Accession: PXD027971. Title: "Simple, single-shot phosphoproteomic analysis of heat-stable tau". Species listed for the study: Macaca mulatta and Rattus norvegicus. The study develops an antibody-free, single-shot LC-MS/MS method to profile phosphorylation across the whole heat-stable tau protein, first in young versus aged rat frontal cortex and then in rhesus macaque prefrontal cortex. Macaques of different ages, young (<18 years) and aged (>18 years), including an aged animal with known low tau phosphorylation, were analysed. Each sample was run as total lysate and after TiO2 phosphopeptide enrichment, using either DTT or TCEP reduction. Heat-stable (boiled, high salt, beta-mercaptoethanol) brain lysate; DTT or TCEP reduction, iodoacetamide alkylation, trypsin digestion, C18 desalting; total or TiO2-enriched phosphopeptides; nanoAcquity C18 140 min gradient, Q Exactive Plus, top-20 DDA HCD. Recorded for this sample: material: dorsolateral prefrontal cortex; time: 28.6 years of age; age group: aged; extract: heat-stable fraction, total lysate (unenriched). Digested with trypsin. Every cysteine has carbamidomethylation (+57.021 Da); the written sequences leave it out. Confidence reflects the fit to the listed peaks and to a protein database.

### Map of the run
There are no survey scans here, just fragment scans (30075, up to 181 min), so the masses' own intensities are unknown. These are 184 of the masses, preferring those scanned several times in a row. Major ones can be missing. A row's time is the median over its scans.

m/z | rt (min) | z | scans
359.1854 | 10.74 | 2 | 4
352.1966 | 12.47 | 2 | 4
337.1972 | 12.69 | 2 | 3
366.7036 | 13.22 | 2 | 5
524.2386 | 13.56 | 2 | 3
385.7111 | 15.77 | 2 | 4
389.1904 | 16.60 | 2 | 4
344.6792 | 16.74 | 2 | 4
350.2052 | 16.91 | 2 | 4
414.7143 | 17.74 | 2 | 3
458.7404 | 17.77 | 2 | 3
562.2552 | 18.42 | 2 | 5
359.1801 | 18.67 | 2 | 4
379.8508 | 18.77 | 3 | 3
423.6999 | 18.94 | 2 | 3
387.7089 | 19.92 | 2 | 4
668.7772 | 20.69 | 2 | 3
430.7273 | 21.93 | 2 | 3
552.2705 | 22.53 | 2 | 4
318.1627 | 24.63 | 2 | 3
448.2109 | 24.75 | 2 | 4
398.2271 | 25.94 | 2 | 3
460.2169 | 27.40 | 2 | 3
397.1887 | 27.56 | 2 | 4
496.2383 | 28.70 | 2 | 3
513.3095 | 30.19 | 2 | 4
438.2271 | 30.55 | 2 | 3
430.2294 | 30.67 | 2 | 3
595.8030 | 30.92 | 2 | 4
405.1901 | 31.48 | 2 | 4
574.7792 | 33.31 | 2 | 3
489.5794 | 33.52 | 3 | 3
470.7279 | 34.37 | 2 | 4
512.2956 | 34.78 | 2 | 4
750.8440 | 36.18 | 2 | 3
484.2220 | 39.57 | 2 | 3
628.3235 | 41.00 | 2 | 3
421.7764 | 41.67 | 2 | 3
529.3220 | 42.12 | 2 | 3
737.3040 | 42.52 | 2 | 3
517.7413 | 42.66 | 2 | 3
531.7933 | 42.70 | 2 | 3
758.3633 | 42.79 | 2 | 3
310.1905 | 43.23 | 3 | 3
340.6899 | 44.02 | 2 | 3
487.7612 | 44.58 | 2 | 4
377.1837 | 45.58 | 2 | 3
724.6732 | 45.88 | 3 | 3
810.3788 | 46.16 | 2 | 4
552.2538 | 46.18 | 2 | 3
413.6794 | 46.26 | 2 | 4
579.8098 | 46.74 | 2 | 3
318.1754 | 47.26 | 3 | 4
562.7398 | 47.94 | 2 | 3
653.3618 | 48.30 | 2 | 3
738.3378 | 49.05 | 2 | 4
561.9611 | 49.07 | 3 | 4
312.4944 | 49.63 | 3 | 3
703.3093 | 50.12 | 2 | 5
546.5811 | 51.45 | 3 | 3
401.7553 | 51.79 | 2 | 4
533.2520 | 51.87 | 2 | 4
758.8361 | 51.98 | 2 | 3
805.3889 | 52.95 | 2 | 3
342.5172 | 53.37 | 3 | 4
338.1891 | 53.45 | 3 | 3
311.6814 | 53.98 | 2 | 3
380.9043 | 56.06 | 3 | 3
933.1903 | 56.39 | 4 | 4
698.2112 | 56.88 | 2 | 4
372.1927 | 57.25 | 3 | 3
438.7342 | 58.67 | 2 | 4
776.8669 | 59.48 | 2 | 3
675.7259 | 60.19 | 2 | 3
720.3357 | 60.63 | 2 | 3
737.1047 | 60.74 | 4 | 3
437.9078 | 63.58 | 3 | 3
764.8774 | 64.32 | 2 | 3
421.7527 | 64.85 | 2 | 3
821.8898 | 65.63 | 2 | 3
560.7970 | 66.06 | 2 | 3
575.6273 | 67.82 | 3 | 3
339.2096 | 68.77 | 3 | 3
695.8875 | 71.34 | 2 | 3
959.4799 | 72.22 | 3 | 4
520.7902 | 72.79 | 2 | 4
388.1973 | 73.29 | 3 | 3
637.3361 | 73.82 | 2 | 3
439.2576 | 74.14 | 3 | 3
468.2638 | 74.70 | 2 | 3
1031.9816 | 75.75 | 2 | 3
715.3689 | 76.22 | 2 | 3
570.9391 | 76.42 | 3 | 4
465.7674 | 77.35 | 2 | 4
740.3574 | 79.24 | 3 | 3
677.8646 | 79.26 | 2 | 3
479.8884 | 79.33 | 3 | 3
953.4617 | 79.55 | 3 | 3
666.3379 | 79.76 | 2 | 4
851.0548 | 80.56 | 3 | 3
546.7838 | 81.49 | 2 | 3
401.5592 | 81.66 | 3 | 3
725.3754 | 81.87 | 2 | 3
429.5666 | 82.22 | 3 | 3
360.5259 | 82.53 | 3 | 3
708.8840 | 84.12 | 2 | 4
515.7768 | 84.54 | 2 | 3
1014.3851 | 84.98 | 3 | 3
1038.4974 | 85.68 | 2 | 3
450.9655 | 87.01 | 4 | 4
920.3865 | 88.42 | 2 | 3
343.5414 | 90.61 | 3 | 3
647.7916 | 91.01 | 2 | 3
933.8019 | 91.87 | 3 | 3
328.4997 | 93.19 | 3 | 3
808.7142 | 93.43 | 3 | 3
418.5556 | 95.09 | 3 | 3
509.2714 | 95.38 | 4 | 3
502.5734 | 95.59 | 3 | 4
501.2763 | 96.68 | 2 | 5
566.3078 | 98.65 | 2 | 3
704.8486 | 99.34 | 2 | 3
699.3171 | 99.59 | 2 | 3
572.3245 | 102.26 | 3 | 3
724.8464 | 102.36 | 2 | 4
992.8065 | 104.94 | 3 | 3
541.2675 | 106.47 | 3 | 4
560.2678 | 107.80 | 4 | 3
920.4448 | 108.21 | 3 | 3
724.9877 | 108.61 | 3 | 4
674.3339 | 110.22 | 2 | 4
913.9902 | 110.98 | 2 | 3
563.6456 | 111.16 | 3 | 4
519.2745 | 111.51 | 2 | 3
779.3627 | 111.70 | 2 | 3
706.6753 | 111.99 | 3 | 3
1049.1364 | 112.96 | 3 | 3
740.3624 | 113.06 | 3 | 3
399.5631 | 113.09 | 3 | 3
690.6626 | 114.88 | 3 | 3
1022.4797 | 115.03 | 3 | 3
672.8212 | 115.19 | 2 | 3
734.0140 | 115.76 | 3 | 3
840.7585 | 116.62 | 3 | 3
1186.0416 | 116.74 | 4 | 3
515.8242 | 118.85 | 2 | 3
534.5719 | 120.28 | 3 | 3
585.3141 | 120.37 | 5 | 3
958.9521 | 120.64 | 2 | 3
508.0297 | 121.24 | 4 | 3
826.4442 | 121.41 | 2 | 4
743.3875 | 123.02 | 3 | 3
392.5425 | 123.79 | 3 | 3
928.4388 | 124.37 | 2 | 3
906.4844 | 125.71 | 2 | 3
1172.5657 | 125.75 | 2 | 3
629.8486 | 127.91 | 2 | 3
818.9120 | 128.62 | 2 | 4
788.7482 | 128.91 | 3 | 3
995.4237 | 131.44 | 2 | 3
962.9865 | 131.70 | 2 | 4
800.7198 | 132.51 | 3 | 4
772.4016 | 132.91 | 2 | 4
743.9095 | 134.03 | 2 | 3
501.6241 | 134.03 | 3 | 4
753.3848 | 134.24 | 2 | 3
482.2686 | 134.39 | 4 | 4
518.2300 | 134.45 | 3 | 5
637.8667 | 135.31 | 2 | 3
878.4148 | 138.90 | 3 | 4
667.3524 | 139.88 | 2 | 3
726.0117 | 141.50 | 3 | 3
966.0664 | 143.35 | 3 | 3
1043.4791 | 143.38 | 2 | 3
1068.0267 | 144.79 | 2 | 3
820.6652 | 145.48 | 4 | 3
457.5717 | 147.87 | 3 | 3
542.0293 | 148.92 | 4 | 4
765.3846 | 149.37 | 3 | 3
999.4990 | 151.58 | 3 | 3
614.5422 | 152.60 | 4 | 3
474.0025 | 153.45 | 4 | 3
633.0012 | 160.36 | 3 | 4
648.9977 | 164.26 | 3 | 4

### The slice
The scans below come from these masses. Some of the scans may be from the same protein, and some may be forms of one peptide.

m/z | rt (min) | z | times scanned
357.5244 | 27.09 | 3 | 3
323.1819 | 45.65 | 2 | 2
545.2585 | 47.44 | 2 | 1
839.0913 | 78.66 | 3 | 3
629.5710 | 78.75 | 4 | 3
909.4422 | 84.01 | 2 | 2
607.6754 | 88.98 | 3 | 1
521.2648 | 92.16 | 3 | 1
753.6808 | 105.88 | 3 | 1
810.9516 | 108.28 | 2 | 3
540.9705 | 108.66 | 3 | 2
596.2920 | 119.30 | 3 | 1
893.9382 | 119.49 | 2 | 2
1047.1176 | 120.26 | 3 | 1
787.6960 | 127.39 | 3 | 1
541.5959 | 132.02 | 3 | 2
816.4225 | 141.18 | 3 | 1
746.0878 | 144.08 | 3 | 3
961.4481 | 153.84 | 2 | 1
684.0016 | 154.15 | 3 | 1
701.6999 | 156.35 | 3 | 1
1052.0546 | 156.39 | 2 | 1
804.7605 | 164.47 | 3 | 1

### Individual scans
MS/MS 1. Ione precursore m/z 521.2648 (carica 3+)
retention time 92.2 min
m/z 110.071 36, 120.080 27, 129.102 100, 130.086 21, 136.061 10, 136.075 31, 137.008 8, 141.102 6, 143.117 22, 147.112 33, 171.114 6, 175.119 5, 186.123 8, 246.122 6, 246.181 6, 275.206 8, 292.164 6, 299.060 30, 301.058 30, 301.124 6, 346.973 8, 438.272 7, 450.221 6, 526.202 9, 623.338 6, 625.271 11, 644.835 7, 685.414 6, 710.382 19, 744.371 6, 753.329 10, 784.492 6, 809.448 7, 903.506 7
Peak annotations:
  147.11 y1 +K
  275.21 y2 +K
  438.27 y3 +Y
  710.38 y6 +SNA
  809.45 y7 +V
  644.84 y11^2+
  526.20 b4
  625.27 b5 +V
  753.33 b6 +Q
  129.10 y1-H2O
  130.09 y1-NH3
  246.12 a2
  110.07 imm. H
  136.08 imm. Y
Leading candidate: SWHDVQVSNAYKK (prob. 0.99)
Source protein: a variant or close relative of Tumor protein D54 (EGK_02172, A0A8J8XTN6)

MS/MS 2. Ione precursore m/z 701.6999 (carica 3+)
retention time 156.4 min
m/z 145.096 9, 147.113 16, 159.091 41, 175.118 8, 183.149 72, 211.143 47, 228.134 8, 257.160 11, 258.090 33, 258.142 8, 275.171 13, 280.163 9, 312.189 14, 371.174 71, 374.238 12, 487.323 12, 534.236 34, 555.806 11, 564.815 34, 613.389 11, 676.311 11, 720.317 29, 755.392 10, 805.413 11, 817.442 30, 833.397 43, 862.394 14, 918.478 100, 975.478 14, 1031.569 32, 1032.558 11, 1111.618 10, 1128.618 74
Peak annotations:
  147.11 y1 +K
  275.17 y2 +Q
  374.24 y3 +V
  487.32 y4 +I
  817.44 y7 +DSQ
  918.48 y8 +T
  1031.57 y9 +L
  1128.62 y10 +P
  564.82 y10^2+
  676.31 b6
  862.39 b7 +W
  975.48 b8 +L
  257.16 y2-H2O
  258.14 y2-NH3
  555.81 y10-H2O^2+
  183.15 int(LP-CO)
  211.14 int(LP)
  228.13 int(VQ)
  258.09 int(PC)
  312.19 int(PLT)
  371.17 int(PCI)
  534.24 int(PCIY)
  720.32 int(PCIYW)
  833.40 int(PCIYWL)
  159.09 imm. W
Leading candidate: AAPCIYWLPLTDSQIVQK (prob. 0.99)
Source protein: Apoptotic chromatin condensation inducer in the nucleus (ACIN1, A0A1D5QZ94)

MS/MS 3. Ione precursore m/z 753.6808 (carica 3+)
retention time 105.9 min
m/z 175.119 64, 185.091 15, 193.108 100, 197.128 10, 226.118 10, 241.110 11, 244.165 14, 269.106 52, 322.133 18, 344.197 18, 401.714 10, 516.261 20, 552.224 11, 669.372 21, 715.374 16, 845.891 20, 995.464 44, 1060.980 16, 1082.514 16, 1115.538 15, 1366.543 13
Peak annotations:
  175.12 y1 +R
  995.46 y16^2+
  1060.98 y17^2+ +M
  269.11 b2 +HM
  241.11 a2
Leading candidate: HMNVTHSRMQICDQCGKR isolated at M+1 (prob. 0.25); alternatively HMNQGDAGSLAPSLAGQSMTER isolated at M+1 (prob. 0.25)
More than one sequence is compatible with the scan.

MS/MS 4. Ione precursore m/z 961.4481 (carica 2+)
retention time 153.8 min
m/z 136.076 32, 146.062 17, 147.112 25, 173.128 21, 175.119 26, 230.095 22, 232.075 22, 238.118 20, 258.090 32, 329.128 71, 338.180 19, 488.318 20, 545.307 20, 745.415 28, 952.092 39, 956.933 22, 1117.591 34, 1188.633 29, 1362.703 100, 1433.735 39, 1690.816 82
Peak annotations:
  175.12 y1 +R
  488.32 y4 +LLS
  745.42 y6 +QE
  1117.59 y9 +QML
  1188.63 y10 +A
  1362.70 y12 +SS
  1433.74 y13 +A
  1690.82 y15 +PC
  232.08 b2 +AC
  329.13 b3 +P
  230.10 int(CP-CO)
  258.09 int(CP)
Leading candidate: ACPCASSAQMLQELLSR (prob. 0.99)
Source protein: Tenascin-R (TNR, F6QQZ0)

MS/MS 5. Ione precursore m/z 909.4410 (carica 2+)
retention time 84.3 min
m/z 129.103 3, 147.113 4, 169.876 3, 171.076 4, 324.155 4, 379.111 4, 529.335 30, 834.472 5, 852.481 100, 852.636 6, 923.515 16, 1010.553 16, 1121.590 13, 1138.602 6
Peak annotations:
  147.11 y1 +K
  529.34 y5
  852.48 y8 +PPE
  923.52 y9 +A
  1010.55 y10 +S
  1138.60 y11 +Q
  129.10 y1-H2O
  834.47 y8-H2O
  1121.59 y11-NH3
  171.08 b2-H2O
  324.16 int(PPE)
  379.11 int(SMC)
Leading candidate: TSMCSIQSAPPEPATLK (prob. 0.90)
Source protein: Calpastatin (CAST, A0A1D5QBH0)

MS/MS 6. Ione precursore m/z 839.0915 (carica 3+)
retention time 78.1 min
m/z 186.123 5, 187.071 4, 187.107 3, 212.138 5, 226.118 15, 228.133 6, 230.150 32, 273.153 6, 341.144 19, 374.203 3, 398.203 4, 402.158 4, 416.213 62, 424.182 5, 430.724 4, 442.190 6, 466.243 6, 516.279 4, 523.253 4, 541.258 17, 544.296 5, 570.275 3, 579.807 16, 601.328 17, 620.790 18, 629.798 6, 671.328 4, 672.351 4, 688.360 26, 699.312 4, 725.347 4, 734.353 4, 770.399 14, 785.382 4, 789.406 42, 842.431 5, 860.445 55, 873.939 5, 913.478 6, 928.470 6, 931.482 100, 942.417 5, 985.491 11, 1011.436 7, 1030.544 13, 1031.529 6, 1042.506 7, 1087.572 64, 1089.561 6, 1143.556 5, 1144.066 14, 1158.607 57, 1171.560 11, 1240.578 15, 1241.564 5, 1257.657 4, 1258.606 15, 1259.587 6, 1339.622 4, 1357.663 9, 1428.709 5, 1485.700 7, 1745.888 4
Peak annotations:
  416.21 y4
  601.33 y6 +GK
  688.36 y7 +S
  789.41 y8 +T
  860.45 y9 +A
  430.72 y9^2+
  931.48 y10 +A
  466.24 y10^2+
  1030.54 y11 +V
  1087.57 y12 +G
  544.30 y12^2+
  1158.61 y13 +A
  579.81 y13^2+
  1257.66 y14 +V
  1745.89 y20
  1143.56 y25^2+
  230.15 b2 +TK
  228.13 b4^2+ +PQ
  671.33 b6 +DT
  770.40 b7 +V
  928.47 b9 +SA
  985.49 b10 +G
  1042.51 b11 +G
  1171.56 b12 +E
  1258.61 b13 +S
  629.80 b13^2+
  1357.66 b14 +V
  1428.71 b15 +A
  1485.70 b16 +G
  398.20 y4-H2O
  842.43 y9-H2O
  913.48 y10-H2O
  785.38 y18-H2O^2+
  212.14 b2-H2O
  1240.58 b13-H2O
  1241.56 b13-NH3
  620.79 b13-H2O^2+
  1339.62 b14-H2O
  734.35 b16-H2O^2+
  186.12 int(GK)
  187.07 int(GE)
  187.11 int(VS)
  226.12 int(PQ)
  273.15 int(SGK)
  341.14 int(PQD)
  374.20 int(TSGK)
  442.19 int(PQDT)
  541.26 int(PQDTV)
Leading candidate: TKPQDTVSAGGESVAGVAATSGKPGDK (prob. 0.99)
Source protein: Calpastatin (CAST, A0A1D5QBH0)

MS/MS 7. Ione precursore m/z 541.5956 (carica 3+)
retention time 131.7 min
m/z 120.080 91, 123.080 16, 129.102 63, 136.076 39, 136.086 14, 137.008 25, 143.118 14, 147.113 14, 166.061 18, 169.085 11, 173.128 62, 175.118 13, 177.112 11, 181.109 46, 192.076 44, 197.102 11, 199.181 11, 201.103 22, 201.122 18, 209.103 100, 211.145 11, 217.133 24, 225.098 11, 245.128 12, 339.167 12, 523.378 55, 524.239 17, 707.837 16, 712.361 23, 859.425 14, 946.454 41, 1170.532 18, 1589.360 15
Peak annotations:
  175.12 y1 +R
  712.36 y6
  859.43 y7 +F
  946.45 y8 +S
  1170.53 y10 +SH
  707.84 y12^2+ +PF
  209.10 b2 +AH
  339.17 b6^2+
  181.11 a2
  173.13 int(SI-CO)
  197.10 int(SH-CO)
  201.12 int(SI)
  217.13 int(PF-CO)
  225.10 int(SH)
  245.13 int(PF)
  120.08 imm. F
  136.08 imm. Y
Leading candidate: AHPFSHSFSSYSIR (prob. 0.90)
Source protein: Tumor protein D54 (EGK_02172, A0A8J8XTN6)

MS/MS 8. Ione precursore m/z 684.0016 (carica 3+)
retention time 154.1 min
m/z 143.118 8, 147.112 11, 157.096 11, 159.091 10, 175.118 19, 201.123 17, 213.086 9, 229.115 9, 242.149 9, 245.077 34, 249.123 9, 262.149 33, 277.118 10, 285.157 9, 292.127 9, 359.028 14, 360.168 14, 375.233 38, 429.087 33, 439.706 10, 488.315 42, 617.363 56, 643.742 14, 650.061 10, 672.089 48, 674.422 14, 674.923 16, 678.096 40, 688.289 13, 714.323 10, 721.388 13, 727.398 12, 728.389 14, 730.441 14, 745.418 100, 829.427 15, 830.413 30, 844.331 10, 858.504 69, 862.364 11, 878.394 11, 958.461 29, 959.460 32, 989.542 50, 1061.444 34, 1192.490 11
Compared with scan 4, the neutral mass is about 128.10 Da heavier. Recurring here: scan 4's y1, y4 and y6. Moved by the same mass: scan 4's b2 to 360.17 (b3 here).
Peak annotations:
  175.12 y1 +R
  262.15 y2 +S
  375.23 y3 +L
  488.32 y4 +L
  617.36 y5 +E
  745.42 y6 +Q
  858.50 y7 +L
  989.54 y8 +M
  360.17 b3 +KAC
  229.12 b4^2+ +P
  688.29 b6 +CA
  862.36 b8 +SS
  1061.44 b10 +AQ
  1192.49 b11 +M
  727.40 y6-H2O
  728.39 y6-NH3
  844.33 b8-H2O
  201.12 int(LS)
  242.15 int(LQ)
Leading candidate: KACPCASSAQMLQELLSR (prob. 0.99)
Source protein: Tenascin-R (TNR, F6QQZ0)

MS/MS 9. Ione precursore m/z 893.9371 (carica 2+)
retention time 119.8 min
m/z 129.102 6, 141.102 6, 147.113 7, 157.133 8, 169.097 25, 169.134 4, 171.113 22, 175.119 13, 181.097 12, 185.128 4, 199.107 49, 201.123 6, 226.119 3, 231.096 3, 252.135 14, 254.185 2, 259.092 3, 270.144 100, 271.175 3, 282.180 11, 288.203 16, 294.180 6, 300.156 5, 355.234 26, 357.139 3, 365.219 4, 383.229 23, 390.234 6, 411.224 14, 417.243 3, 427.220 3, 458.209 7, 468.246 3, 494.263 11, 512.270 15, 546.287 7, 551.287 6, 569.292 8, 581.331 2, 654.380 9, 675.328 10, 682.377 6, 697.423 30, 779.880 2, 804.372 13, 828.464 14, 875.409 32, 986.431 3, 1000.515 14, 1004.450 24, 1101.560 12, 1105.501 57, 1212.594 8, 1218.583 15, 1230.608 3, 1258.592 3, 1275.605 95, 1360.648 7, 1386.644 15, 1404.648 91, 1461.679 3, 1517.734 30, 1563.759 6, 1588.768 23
Peak annotations:
  175.12 y1 +R
  288.20 y2 +L
  417.24 y3 +E
  546.29 y4 +E
  675.33 y5 +E
  804.37 y6 +E
  875.41 y7 +A
  1004.45 y8 +E
  1105.50 y9 +T
  1218.58 y10 +L
  1275.61 y11 +G
  1404.65 y12 +E
  1517.73 y13 +I
  1588.77 y14 +A
  199.11 b2 +TP
  270.14 b3 +A
  383.23 b4 +I
  512.27 b5 +E
  569.29 b6 +G
  682.38 b7 +L
  271.18 y2-NH3
  1386.64 y12-H2O
  181.10 b2-H2O
  252.14 b3-H2O
  365.22 b4-H2O
  494.26 b5-H2O
  551.29 b6-H2O
  171.11 a2
  355.23 a4
  654.38 a7
  141.10 int(PA-CO)
  157.13 int(AI-CO)
  169.10 int(PA)
  185.13 int(AI)
  231.10 int(TE)
  259.09 int(EE)
  282.18 int(PAI)
  300.16 int(IEG)
  411.22 int(PAIE)
  468.25 int(PAIEG)
  581.33 int(PAIEGL)
Leading candidate: TPAIEGLTEAEEEELR (prob. 0.99)
Source protein: Tumor protein D54 (EGK_02172, A0A8J8XTN6)

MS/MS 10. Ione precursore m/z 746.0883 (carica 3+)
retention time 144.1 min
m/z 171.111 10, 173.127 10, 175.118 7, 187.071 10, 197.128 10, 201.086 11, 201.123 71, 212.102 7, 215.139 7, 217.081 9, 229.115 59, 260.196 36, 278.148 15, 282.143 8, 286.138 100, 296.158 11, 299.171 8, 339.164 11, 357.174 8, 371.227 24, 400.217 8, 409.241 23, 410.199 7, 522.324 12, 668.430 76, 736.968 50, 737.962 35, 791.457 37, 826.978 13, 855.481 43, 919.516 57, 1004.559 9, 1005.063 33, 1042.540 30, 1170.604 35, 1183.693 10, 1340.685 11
Peak annotations:
  260.20 y2 +LK
  668.43 y6
  1183.69 y11
  791.46 y16^2+
  826.98 y17^2+ +A
  855.48 y18^2+ +G
  919.52 y20^2+ +GA
  1004.56 y22^2+ +GL
  229.12 b2 +VE
  286.14 b3 +G
  201.12 a2
  171.11 int(GL)
  187.07 int(EG)
  197.13 int(LT-H2O)
  215.14 int(LT)
  278.15 int(TPP-H2O)
  296.16 int(TPP)
  299.17 int(GLGA)
  357.17 int(EGLG)
  409.24 int(LTPP)
  522.32 int(PPTIL)
Leading candidate: VEGLGAGAGGAGRPFGLTPPTILK (prob. 0.90)
Source protein: SH3 and multiple ankyrin repeat domains protein 3 (SHANK3, F7G443)

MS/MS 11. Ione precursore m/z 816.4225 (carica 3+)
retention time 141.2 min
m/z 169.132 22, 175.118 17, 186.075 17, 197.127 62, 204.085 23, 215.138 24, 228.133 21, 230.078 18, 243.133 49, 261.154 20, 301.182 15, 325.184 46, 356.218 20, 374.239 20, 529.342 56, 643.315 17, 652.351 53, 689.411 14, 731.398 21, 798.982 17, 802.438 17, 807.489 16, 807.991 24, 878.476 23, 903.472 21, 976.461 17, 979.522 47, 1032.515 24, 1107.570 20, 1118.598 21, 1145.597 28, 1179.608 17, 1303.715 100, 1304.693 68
Peak annotations:
  261.15 y2 +NK
  374.24 y3 +L
  903.47 y8
  1032.52 y9 +E
  1145.60 y10 +L
  215.14 b2 +LT
  976.46 b9
  197.13 b2-H2O
  325.18 b3-H2O
Leading candidate: LTQTSSTEQLNVLETEAEVLNK (prob. 0.90)
Source protein: WD repeat-containing protein 44 (WDR44, H9ZAC9)

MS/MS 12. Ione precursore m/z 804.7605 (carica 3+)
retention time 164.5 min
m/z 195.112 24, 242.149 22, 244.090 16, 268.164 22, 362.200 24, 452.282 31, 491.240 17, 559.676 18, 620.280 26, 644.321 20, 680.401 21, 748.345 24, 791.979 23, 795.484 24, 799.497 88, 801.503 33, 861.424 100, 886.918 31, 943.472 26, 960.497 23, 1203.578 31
Peak annotations:
  362.20 y3 +SQK
  491.24 y4 +E
  620.28 y5 +E
  748.35 y6 +Q
  861.42 y7 +L
  960.50 y8 +V
  1203.58 y10 +DQ
  644.32 b6
  943.47 y8-NH3
  242.15 int(LQ)
  244.09 int(DQ)
  268.16 int(IPG)
  452.28 int(PGLLA)
Leading candidate: TDLSNIPGLLAIDQVLQEESQK isolated at M+1 (prob. 0.90)
Source protein: WD repeat-containing protein 44 (WDR44, H9ZAC9)

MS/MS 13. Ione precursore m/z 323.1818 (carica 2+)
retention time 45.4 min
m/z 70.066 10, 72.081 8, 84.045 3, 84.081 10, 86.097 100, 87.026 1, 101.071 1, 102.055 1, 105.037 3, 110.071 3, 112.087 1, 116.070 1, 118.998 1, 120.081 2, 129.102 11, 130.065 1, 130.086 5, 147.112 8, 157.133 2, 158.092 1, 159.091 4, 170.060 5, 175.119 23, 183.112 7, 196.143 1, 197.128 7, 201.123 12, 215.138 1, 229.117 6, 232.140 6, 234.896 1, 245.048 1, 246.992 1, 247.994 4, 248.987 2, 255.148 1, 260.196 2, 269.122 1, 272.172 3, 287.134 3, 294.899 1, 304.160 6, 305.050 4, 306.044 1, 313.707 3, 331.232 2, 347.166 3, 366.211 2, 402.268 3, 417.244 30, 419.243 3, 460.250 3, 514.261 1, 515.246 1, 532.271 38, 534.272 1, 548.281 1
Peak annotations: nothing assigned
Leading candidate: unknown

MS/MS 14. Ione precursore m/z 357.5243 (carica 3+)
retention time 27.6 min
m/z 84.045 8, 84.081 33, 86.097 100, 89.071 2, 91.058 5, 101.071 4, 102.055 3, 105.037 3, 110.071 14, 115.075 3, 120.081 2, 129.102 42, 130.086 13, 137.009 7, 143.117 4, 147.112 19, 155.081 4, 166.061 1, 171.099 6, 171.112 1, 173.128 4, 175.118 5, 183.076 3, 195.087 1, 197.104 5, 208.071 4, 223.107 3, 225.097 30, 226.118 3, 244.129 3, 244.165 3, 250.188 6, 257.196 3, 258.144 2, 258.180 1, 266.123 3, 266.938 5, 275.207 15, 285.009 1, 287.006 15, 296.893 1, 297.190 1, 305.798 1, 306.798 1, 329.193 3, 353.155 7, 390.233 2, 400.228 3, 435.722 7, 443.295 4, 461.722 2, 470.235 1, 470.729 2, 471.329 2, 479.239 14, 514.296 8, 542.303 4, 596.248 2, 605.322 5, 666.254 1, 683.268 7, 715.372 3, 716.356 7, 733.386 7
Peak annotations:
  147.11 y1 +K
  275.21 y2 +K
  390.23 y3 +D
  605.32 y5 +SQ
  733.39 y6 +Q
  435.72 y7^2+ +H
  479.24 y8^2+ +S
  129.10 y1-H2O
  130.09 y1-NH3
  257.20 y2-H2O
  258.18 y2-NH3
  715.37 y6-H2O
  716.36 y6-NH3
  470.24 y8-H2O^2+
  470.73 y8-NH3^2+
  173.13 a2
  197.10 int(SH-CO)
  225.10 int(SH)
  244.13 int(DK)
  266.12 int(HQ)
  353.16 int(SHQ)
  84.05 imm. Q-NH3
  84.08 imm. K-NH3
  86.10 imm. L/I
  101.07 imm. Q
  110.07 imm. H
Leading candidate: ISHQSQDKK (prob. 0.99)
Source protein: 14 kDa phosphohistidine phosphatase (PHPT1, H9ER03)

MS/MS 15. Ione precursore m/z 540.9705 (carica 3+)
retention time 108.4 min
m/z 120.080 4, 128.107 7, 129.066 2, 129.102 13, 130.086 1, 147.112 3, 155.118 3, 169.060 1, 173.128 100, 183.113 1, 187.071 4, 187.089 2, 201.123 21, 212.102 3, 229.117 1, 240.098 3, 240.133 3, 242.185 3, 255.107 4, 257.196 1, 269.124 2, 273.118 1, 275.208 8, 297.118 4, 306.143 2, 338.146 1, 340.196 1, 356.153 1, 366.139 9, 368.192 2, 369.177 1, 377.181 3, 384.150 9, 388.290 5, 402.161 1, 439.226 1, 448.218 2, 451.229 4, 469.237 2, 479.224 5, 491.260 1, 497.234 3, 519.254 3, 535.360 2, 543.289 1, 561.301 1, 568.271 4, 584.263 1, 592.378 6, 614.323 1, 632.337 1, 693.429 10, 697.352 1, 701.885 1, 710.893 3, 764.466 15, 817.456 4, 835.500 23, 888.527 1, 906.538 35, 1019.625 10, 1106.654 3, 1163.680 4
Peak annotations:
  147.11 y1 +K
  275.21 y2 +K
  388.29 y3 +I
  535.36 y4 +F
  592.38 y5 +G
  693.43 y6 +T
  764.47 y7 +A
  835.50 y8 +A
  906.54 y9 +A
  1019.63 y10 +I
  1106.65 y11 +S
  1163.68 y12 +G
  710.89 y15^2+ +EGA
  201.12 b2 +TV
  129.10 y1-H2O
  130.09 y1-NH3
  257.20 y2-H2O
  888.53 y9-H2O
  701.89 y15-H2O^2+
  183.11 b2-H2O
  369.18 b4-H2O
  497.23 b6-H2O
  584.26 b7-H2O
  697.35 b8-H2O
  173.13 a2
  129.07 int(GA)
  169.06 int(EG-H2O)
  187.07 int(EG)
  229.12 int(VE)
  242.19 int(IK)
  273.12 int(GAGS)
  306.14 int(TGF)
  377.18 int(ATGF)
  120.08 imm. F
Leading candidate: TVEGAGSIAAATGFIKK (prob. 0.99)
Source protein: Alpha-synuclein (SNCA, P61143)

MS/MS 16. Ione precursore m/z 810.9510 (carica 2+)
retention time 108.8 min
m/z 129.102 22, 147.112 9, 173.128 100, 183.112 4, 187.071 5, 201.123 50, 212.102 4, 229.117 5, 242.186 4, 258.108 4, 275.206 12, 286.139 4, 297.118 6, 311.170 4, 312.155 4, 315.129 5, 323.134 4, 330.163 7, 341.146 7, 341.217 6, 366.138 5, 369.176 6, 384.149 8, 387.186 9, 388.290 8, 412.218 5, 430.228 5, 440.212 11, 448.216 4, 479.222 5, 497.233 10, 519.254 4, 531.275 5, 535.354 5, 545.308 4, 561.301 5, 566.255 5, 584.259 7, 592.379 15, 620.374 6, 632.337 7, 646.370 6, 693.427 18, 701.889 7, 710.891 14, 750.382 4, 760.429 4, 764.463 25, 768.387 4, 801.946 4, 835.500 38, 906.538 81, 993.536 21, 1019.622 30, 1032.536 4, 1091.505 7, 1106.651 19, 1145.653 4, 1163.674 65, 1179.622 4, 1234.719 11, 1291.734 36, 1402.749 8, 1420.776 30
The same neutral mass as scan 15, at another charge and at about the same time. The peaks in common include that scan's y6, y7, y8, y9, y10, y11, y12 and y15^2+.
Peak annotations:
  147.11 y1 +K
  275.21 y2 +K
  388.29 y3 +I
  535.35 y4 +F
  592.38 y5 +G
  693.43 y6 +T
  764.46 y7 +A
  835.50 y8 +A
  906.54 y9 +A
  1019.62 y10 +I
  1106.65 y11 +S
  1163.67 y12 +G
  1234.72 y13 +A
  1291.73 y14 +G
  646.37 y14^2+
  1420.78 y15 +E
  710.89 y15^2+
  760.43 y16^2+ +V
  201.12 b2 +TV
  330.16 b3 +E
  387.19 b4 +G
  129.10 y1-H2O
  1145.65 y12-H2O
  701.89 y15-H2O^2+
  183.11 b2-H2O
  312.16 b3-H2O
  369.18 b4-H2O
  440.21 b5-H2O
  497.23 b6-H2O
  584.26 b7-H2O
  768.39 b9-H2O
  173.13 a2
  801.95 precursor-H2O^2+
  187.07 int(EG)
  229.12 int(VE)
  242.19 int(IK)
  258.11 int(EGA)
  286.14 int(VEG)
  315.13 int(EGAG)
Leading candidate: TVEGAGSIAAATGFIKK (prob. 0.99)
Source protein: Alpha-synuclein (SNCA, P61143)

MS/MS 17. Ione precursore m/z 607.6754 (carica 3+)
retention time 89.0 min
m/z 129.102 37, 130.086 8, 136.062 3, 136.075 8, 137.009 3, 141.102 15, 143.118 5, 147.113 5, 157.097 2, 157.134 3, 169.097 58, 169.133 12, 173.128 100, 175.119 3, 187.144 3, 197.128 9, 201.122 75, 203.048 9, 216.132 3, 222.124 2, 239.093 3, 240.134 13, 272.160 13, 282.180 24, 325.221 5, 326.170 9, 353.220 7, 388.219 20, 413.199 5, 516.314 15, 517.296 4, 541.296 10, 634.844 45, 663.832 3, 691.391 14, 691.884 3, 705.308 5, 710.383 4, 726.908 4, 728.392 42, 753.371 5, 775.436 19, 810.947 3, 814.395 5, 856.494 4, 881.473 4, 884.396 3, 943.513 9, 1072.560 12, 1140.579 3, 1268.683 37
Peak annotations:
  147.11 y1 +K
  388.22 y4 +PSG
  516.31 y5 +K
  728.39 y7 +PD
  856.49 y8 +K
  943.51 y9 +S
  1072.56 y10 +E
  1268.68 y12 +PV
  634.84 y12^2+
  691.39 y13^2+ +L
  726.91 y14^2+ +A
  775.44 y15^2+ +P
  810.95 y16^2+ +A
  201.12 b2 +SL
  272.16 b3 +A
  129.10 y1-H2O
  130.09 y1-NH3
  710.38 y7-H2O
  173.13 a2
  141.10 int(AP-CO)
  169.10 int(AP)
  169.13 int(PV-CO)
  197.13 int(PV)
  216.13 int(SK)
  240.13 int(APA)
  282.18 int(LAP)
  326.17 int(PVE)
  353.22 int(LAPA)
  541.30 int(PVESK)
Leading candidate: SLAPALPVESKPDKPSGK (prob. 0.99)
Source protein: Calpastatin (CAST, A0A1D5QBH0)

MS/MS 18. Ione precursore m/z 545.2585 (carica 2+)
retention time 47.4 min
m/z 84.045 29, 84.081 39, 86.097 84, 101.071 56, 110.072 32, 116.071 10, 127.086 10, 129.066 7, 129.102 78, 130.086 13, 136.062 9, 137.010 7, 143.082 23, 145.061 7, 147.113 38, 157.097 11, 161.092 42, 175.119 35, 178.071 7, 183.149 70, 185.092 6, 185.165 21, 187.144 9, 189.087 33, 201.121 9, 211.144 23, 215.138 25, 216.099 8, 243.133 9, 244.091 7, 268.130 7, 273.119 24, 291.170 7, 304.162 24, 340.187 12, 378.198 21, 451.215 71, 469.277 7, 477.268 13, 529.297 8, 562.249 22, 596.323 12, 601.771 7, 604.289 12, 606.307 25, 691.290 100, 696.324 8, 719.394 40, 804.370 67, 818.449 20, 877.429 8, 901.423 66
Peak annotations:
  175.12 y1 +R
  304.16 y2 +E
  562.25 y4 +EE
  691.29 y5 +E
  804.37 y6 +L
  901.42 y7 +P
  451.22 y7^2+
  189.09 b2 +TS
  268.13 b3-H2O
  161.09 a2
  157.10 int(SP-CO)
  183.15 int(PL-CO)
  185.09 int(SP)
  211.14 int(PL)
  215.14 int(LE-CO)
  243.13 int(LE)
  340.19 int(PLE)
  84.05 imm. E-H2O
  86.10 imm. L/I
Leading candidate: TSPLEEEER (prob. 0.99)
Source protein: Apoptotic chromatin condensation inducer in the nucleus (ACIN1, A0A1D5QZ94)
Further peaks fit a co-eluting peptide: SGQVLEVSGSK, 2+, precursor 545.79. Ions: b2 145.06, y1 147.11, b3 273.12, y4 378.20, y5 477.27, y6 606.31, y7 719.39

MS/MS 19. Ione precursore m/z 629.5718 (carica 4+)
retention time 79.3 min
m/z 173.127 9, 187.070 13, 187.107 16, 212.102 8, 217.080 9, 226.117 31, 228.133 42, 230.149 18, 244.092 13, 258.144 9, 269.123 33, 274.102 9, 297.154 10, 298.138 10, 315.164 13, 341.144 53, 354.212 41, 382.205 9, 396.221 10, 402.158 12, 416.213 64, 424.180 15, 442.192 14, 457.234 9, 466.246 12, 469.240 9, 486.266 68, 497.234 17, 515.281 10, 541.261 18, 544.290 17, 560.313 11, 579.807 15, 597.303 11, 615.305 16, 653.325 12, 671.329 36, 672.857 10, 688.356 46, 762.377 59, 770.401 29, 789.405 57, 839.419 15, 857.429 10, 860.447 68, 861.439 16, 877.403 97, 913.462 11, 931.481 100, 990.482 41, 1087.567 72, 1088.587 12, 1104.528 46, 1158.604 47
The same neutral mass as scan 6, in a different charge state. The peaks in common include scan 6's y8, y9, y10, y10^2+, y12, y12^2+, y13 and y13^2+.
Peak annotations:
  416.21 y4
  688.36 y7 +SGK
  789.41 y8 +T
  860.45 y9 +A
  931.48 y10 +A
  466.25 y10^2+
  1087.57 y12 +GV
  544.29 y12^2+
  1158.60 y13 +A
  579.81 y13^2+
  672.86 y15^2+ +SV
  230.15 b2 +TK
  228.13 b4^2+ +PQ
  671.33 b6 +DT
  770.40 b7 +V
  857.43 b8 +S
  913.46 y10-H2O
  457.23 y10-H2O^2+
  653.33 b6-H2O
  839.42 b8-H2O
  187.07 int(GE)
  187.11 int(VS)
  217.08 int(DT)
  226.12 int(PQ)
  244.09 int(QD)
  258.14 int(VSA)
  274.10 int(GES)
  315.16 int(VSAG)
  341.14 int(PQD)
  354.21 int(KPQ)
  442.19 int(PQDT)
  469.24 int(KPQD)
  541.26 int(PQDTV)
Leading candidate: TKPQDTVSAGGESVAGVAATSGKPGDK (prob. 0.99)
Source protein: Calpastatin (CAST, A0A1D5QBH0)

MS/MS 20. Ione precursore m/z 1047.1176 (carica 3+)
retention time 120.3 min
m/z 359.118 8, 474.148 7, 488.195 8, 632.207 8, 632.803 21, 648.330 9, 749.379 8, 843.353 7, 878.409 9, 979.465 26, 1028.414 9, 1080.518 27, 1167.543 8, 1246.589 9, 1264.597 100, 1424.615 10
Peak annotations:
  648.33 y6
  749.38 y7 +T
  878.41 y8 +E
  979.47 y9 +T
  1080.52 y10 +T
  1167.54 y11 +S
  1264.60 y12 +P
  632.80 y12^2+
  1424.62 y13 +C
  632.21 b6
  1028.41 b10
  1246.59 y12-H2O
  359.12 int(DDQ)
  474.15 int(DDQD)
Leading candidate: SADDQDPIDALSGDLDSCPSTTETSQNTAK (prob. 0.90)
Source protein: Calpastatin (CAST, A0A1D5QBH0)

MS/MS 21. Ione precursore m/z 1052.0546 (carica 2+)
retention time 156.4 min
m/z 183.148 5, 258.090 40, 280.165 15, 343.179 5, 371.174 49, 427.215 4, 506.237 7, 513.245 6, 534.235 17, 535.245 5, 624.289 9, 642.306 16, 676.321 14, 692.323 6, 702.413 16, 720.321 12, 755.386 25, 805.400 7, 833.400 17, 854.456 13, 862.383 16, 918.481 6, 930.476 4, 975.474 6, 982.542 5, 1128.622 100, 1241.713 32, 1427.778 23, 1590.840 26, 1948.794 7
Same neutral mass as scan 2, in a different charge state and at about the same time. The peaks in common include scan 2's b6, b7, b8, y8 and y10.
Peak annotations:
  702.41 y6
  918.48 y8 +TD
  1128.62 y10 +PL
  1241.71 y11 +L
  1427.78 y12 +W
  1590.84 y13 +Y
  513.25 b5
  676.32 b6 +Y
  862.38 b7 +W
  975.47 b8 +L
  258.09 int(PC)
  371.17 int(PCI)
  427.22 int(PLTD)
  534.24 int(PCIY)
  642.31 int(PLTDSQ)
  833.40 int(PCIYWL)
Leading candidate: AAPCIYWLPLTDSQIVQK (prob. 0.90)
Source protein: Apoptotic chromatin condensation inducer in the nucleus (ACIN1, A0A1D5QZ94)

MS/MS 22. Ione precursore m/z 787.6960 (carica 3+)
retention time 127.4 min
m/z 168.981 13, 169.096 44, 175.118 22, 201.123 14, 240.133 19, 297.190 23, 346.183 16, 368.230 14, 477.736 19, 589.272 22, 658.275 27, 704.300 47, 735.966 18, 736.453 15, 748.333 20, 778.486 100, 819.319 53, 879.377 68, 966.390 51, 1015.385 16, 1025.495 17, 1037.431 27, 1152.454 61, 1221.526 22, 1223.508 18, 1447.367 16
Peak annotations:
  175.12 y1 +R
  346.18 y3 +NG
  589.27 y5 +QD
  704.30 y6 +D
  819.32 y7 +D
  966.39 y8 +F
  1037.43 y9 +A
  1152.45 y10 +D
  1223.51 y11 +A
  169.10 b2 +AP
  240.13 b3 +A
  368.23 b4 +K
  1025.50 b11
  297.19 int(PAK)
Leading candidate: APAKPPGSGFDLADAFDDQDNGR (prob. 0.99)
Source protein: CD99 antigen-like protein 2 (CD99L2, F6TXJ6)

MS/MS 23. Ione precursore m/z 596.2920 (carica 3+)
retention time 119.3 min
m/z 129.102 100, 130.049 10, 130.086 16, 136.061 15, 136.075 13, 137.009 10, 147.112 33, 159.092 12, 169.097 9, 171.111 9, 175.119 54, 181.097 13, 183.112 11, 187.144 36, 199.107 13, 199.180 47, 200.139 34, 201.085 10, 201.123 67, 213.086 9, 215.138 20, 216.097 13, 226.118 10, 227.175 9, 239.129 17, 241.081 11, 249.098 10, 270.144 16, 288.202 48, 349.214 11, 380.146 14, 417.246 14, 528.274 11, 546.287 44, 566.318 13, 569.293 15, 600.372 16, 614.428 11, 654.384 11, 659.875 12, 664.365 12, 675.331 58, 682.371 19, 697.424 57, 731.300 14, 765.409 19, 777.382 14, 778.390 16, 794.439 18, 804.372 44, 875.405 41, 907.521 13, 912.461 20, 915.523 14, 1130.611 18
Same neutral mass as scan 9, at another charge and at about the same time. The peaks in common include scan 9's b7, y1, y2, y3, y4, y5, y6 and y7.
Peak annotations:
  175.12 y1 +R
  288.20 y2 +L
  417.25 y3 +E
  546.29 y4 +E
  675.33 y5 +E
  804.37 y6 +E
  875.41 y7 +A
  199.11 b2 +TP
  270.14 b3 +A
  569.29 b6 +IEG
  682.37 b7 +L
  912.46 b9 +TE
  528.27 y4-H2O
  181.10 b2-H2O
  664.37 b7-H2O
  765.41 b8-H2O
  171.11 a2
  654.38 a7
Leading candidate: TPAIEGLTEAEEEELR (prob. 0.90)
Source protein: Tumor protein D54 (EGK_02172, A0A8J8XTN6)

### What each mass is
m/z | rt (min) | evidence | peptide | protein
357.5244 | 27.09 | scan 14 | ISHQSQDKK | PHPT1
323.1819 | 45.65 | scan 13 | not assigned | -
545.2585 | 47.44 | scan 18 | TSPLEEEER | ACIN1
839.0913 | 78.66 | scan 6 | TKPQDTVSAGGESVAGVAATSGKPGDK | CAST
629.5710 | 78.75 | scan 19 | TKPQDTVSAGGESVAGVAATSGKPGDK | CAST
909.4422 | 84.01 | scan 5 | TSMCSIQSAPPEPATLK | CAST
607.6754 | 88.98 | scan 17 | SLAPALPVESKPDKPSGK | CAST
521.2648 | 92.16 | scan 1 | SWHDVQVSNAYKK | a variant or close relative of Tumor protein D54 (A0A8J8XTN6)
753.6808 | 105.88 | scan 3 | HMNVTHSRMQICDQCGKR isolated at M+1 (only a guess) | -
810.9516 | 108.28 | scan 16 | TVEGAGSIAAATGFIKK | SNCA
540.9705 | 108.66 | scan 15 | TVEGAGSIAAATGFIKK | SNCA
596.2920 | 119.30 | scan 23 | TPAIEGLTEAEEEELR | Tumor protein D54 (A0A8J8XTN6)
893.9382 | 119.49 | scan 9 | TPAIEGLTEAEEEELR | Tumor protein D54 (A0A8J8XTN6)
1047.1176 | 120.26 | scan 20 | SADDQDPIDALSGDLDSCPSTTETSQNTAK | CAST
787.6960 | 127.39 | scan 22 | APAKPPGSGFDLADAFDDQDNGR | CD99L2
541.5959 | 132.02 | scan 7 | AHPFSHSFSSYSIR | Tumor protein D54 (A0A8J8XTN6)
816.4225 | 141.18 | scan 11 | LTQTSSTEQLNVLETEAEVLNK | WDR44
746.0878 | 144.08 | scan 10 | VEGLGAGAGGAGRPFGLTPPTILK | SHANK3
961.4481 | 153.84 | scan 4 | ACPCASSAQMLQELLSR | TNR
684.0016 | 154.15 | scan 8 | KACPCASSAQMLQELLSR | TNR
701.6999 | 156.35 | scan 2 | AAPCIYWLPLTDSQIVQK | ACIN1
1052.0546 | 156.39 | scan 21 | AAPCIYWLPLTDSQIVQK | ACIN1
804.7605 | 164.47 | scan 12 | TDLSNIPGLLAIDQVLQEESQK isolated at M+1 | WDR44

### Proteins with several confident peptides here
- Scans 1, 7, 9 and 23: 3 peptides of Tumor protein D54 (EGK_02172, A0A8J8XTN6) or of its close relatives.
- Scans 2, 18 and 21: 2 peptides of Apoptotic chromatin condensation inducer in the nucleus (ACIN1, A0A1D5QZ94). These scans cover residues 363-371 and 1219-1236 of its 1340 residues.
- Scans 4 and 8: 2 peptides of Tenascin-R (TNR, F6QQZ0). These scans cover residues 123-140 of its 1358 residues.
- Scans 5, 6, 17, 19 and 20: 4 peptides of Calpastatin (CAST, A0A1D5QBH0). These scans cover residues 169-195, 201-218, 478-494 and 712-741 of its 781 residues.
- Scans 11 and 12: 2 peptides of WD repeat-containing protein 44 (WDR44, H9ZAC9). These scans cover residues 102-123 and 157-178 of its 912 residues.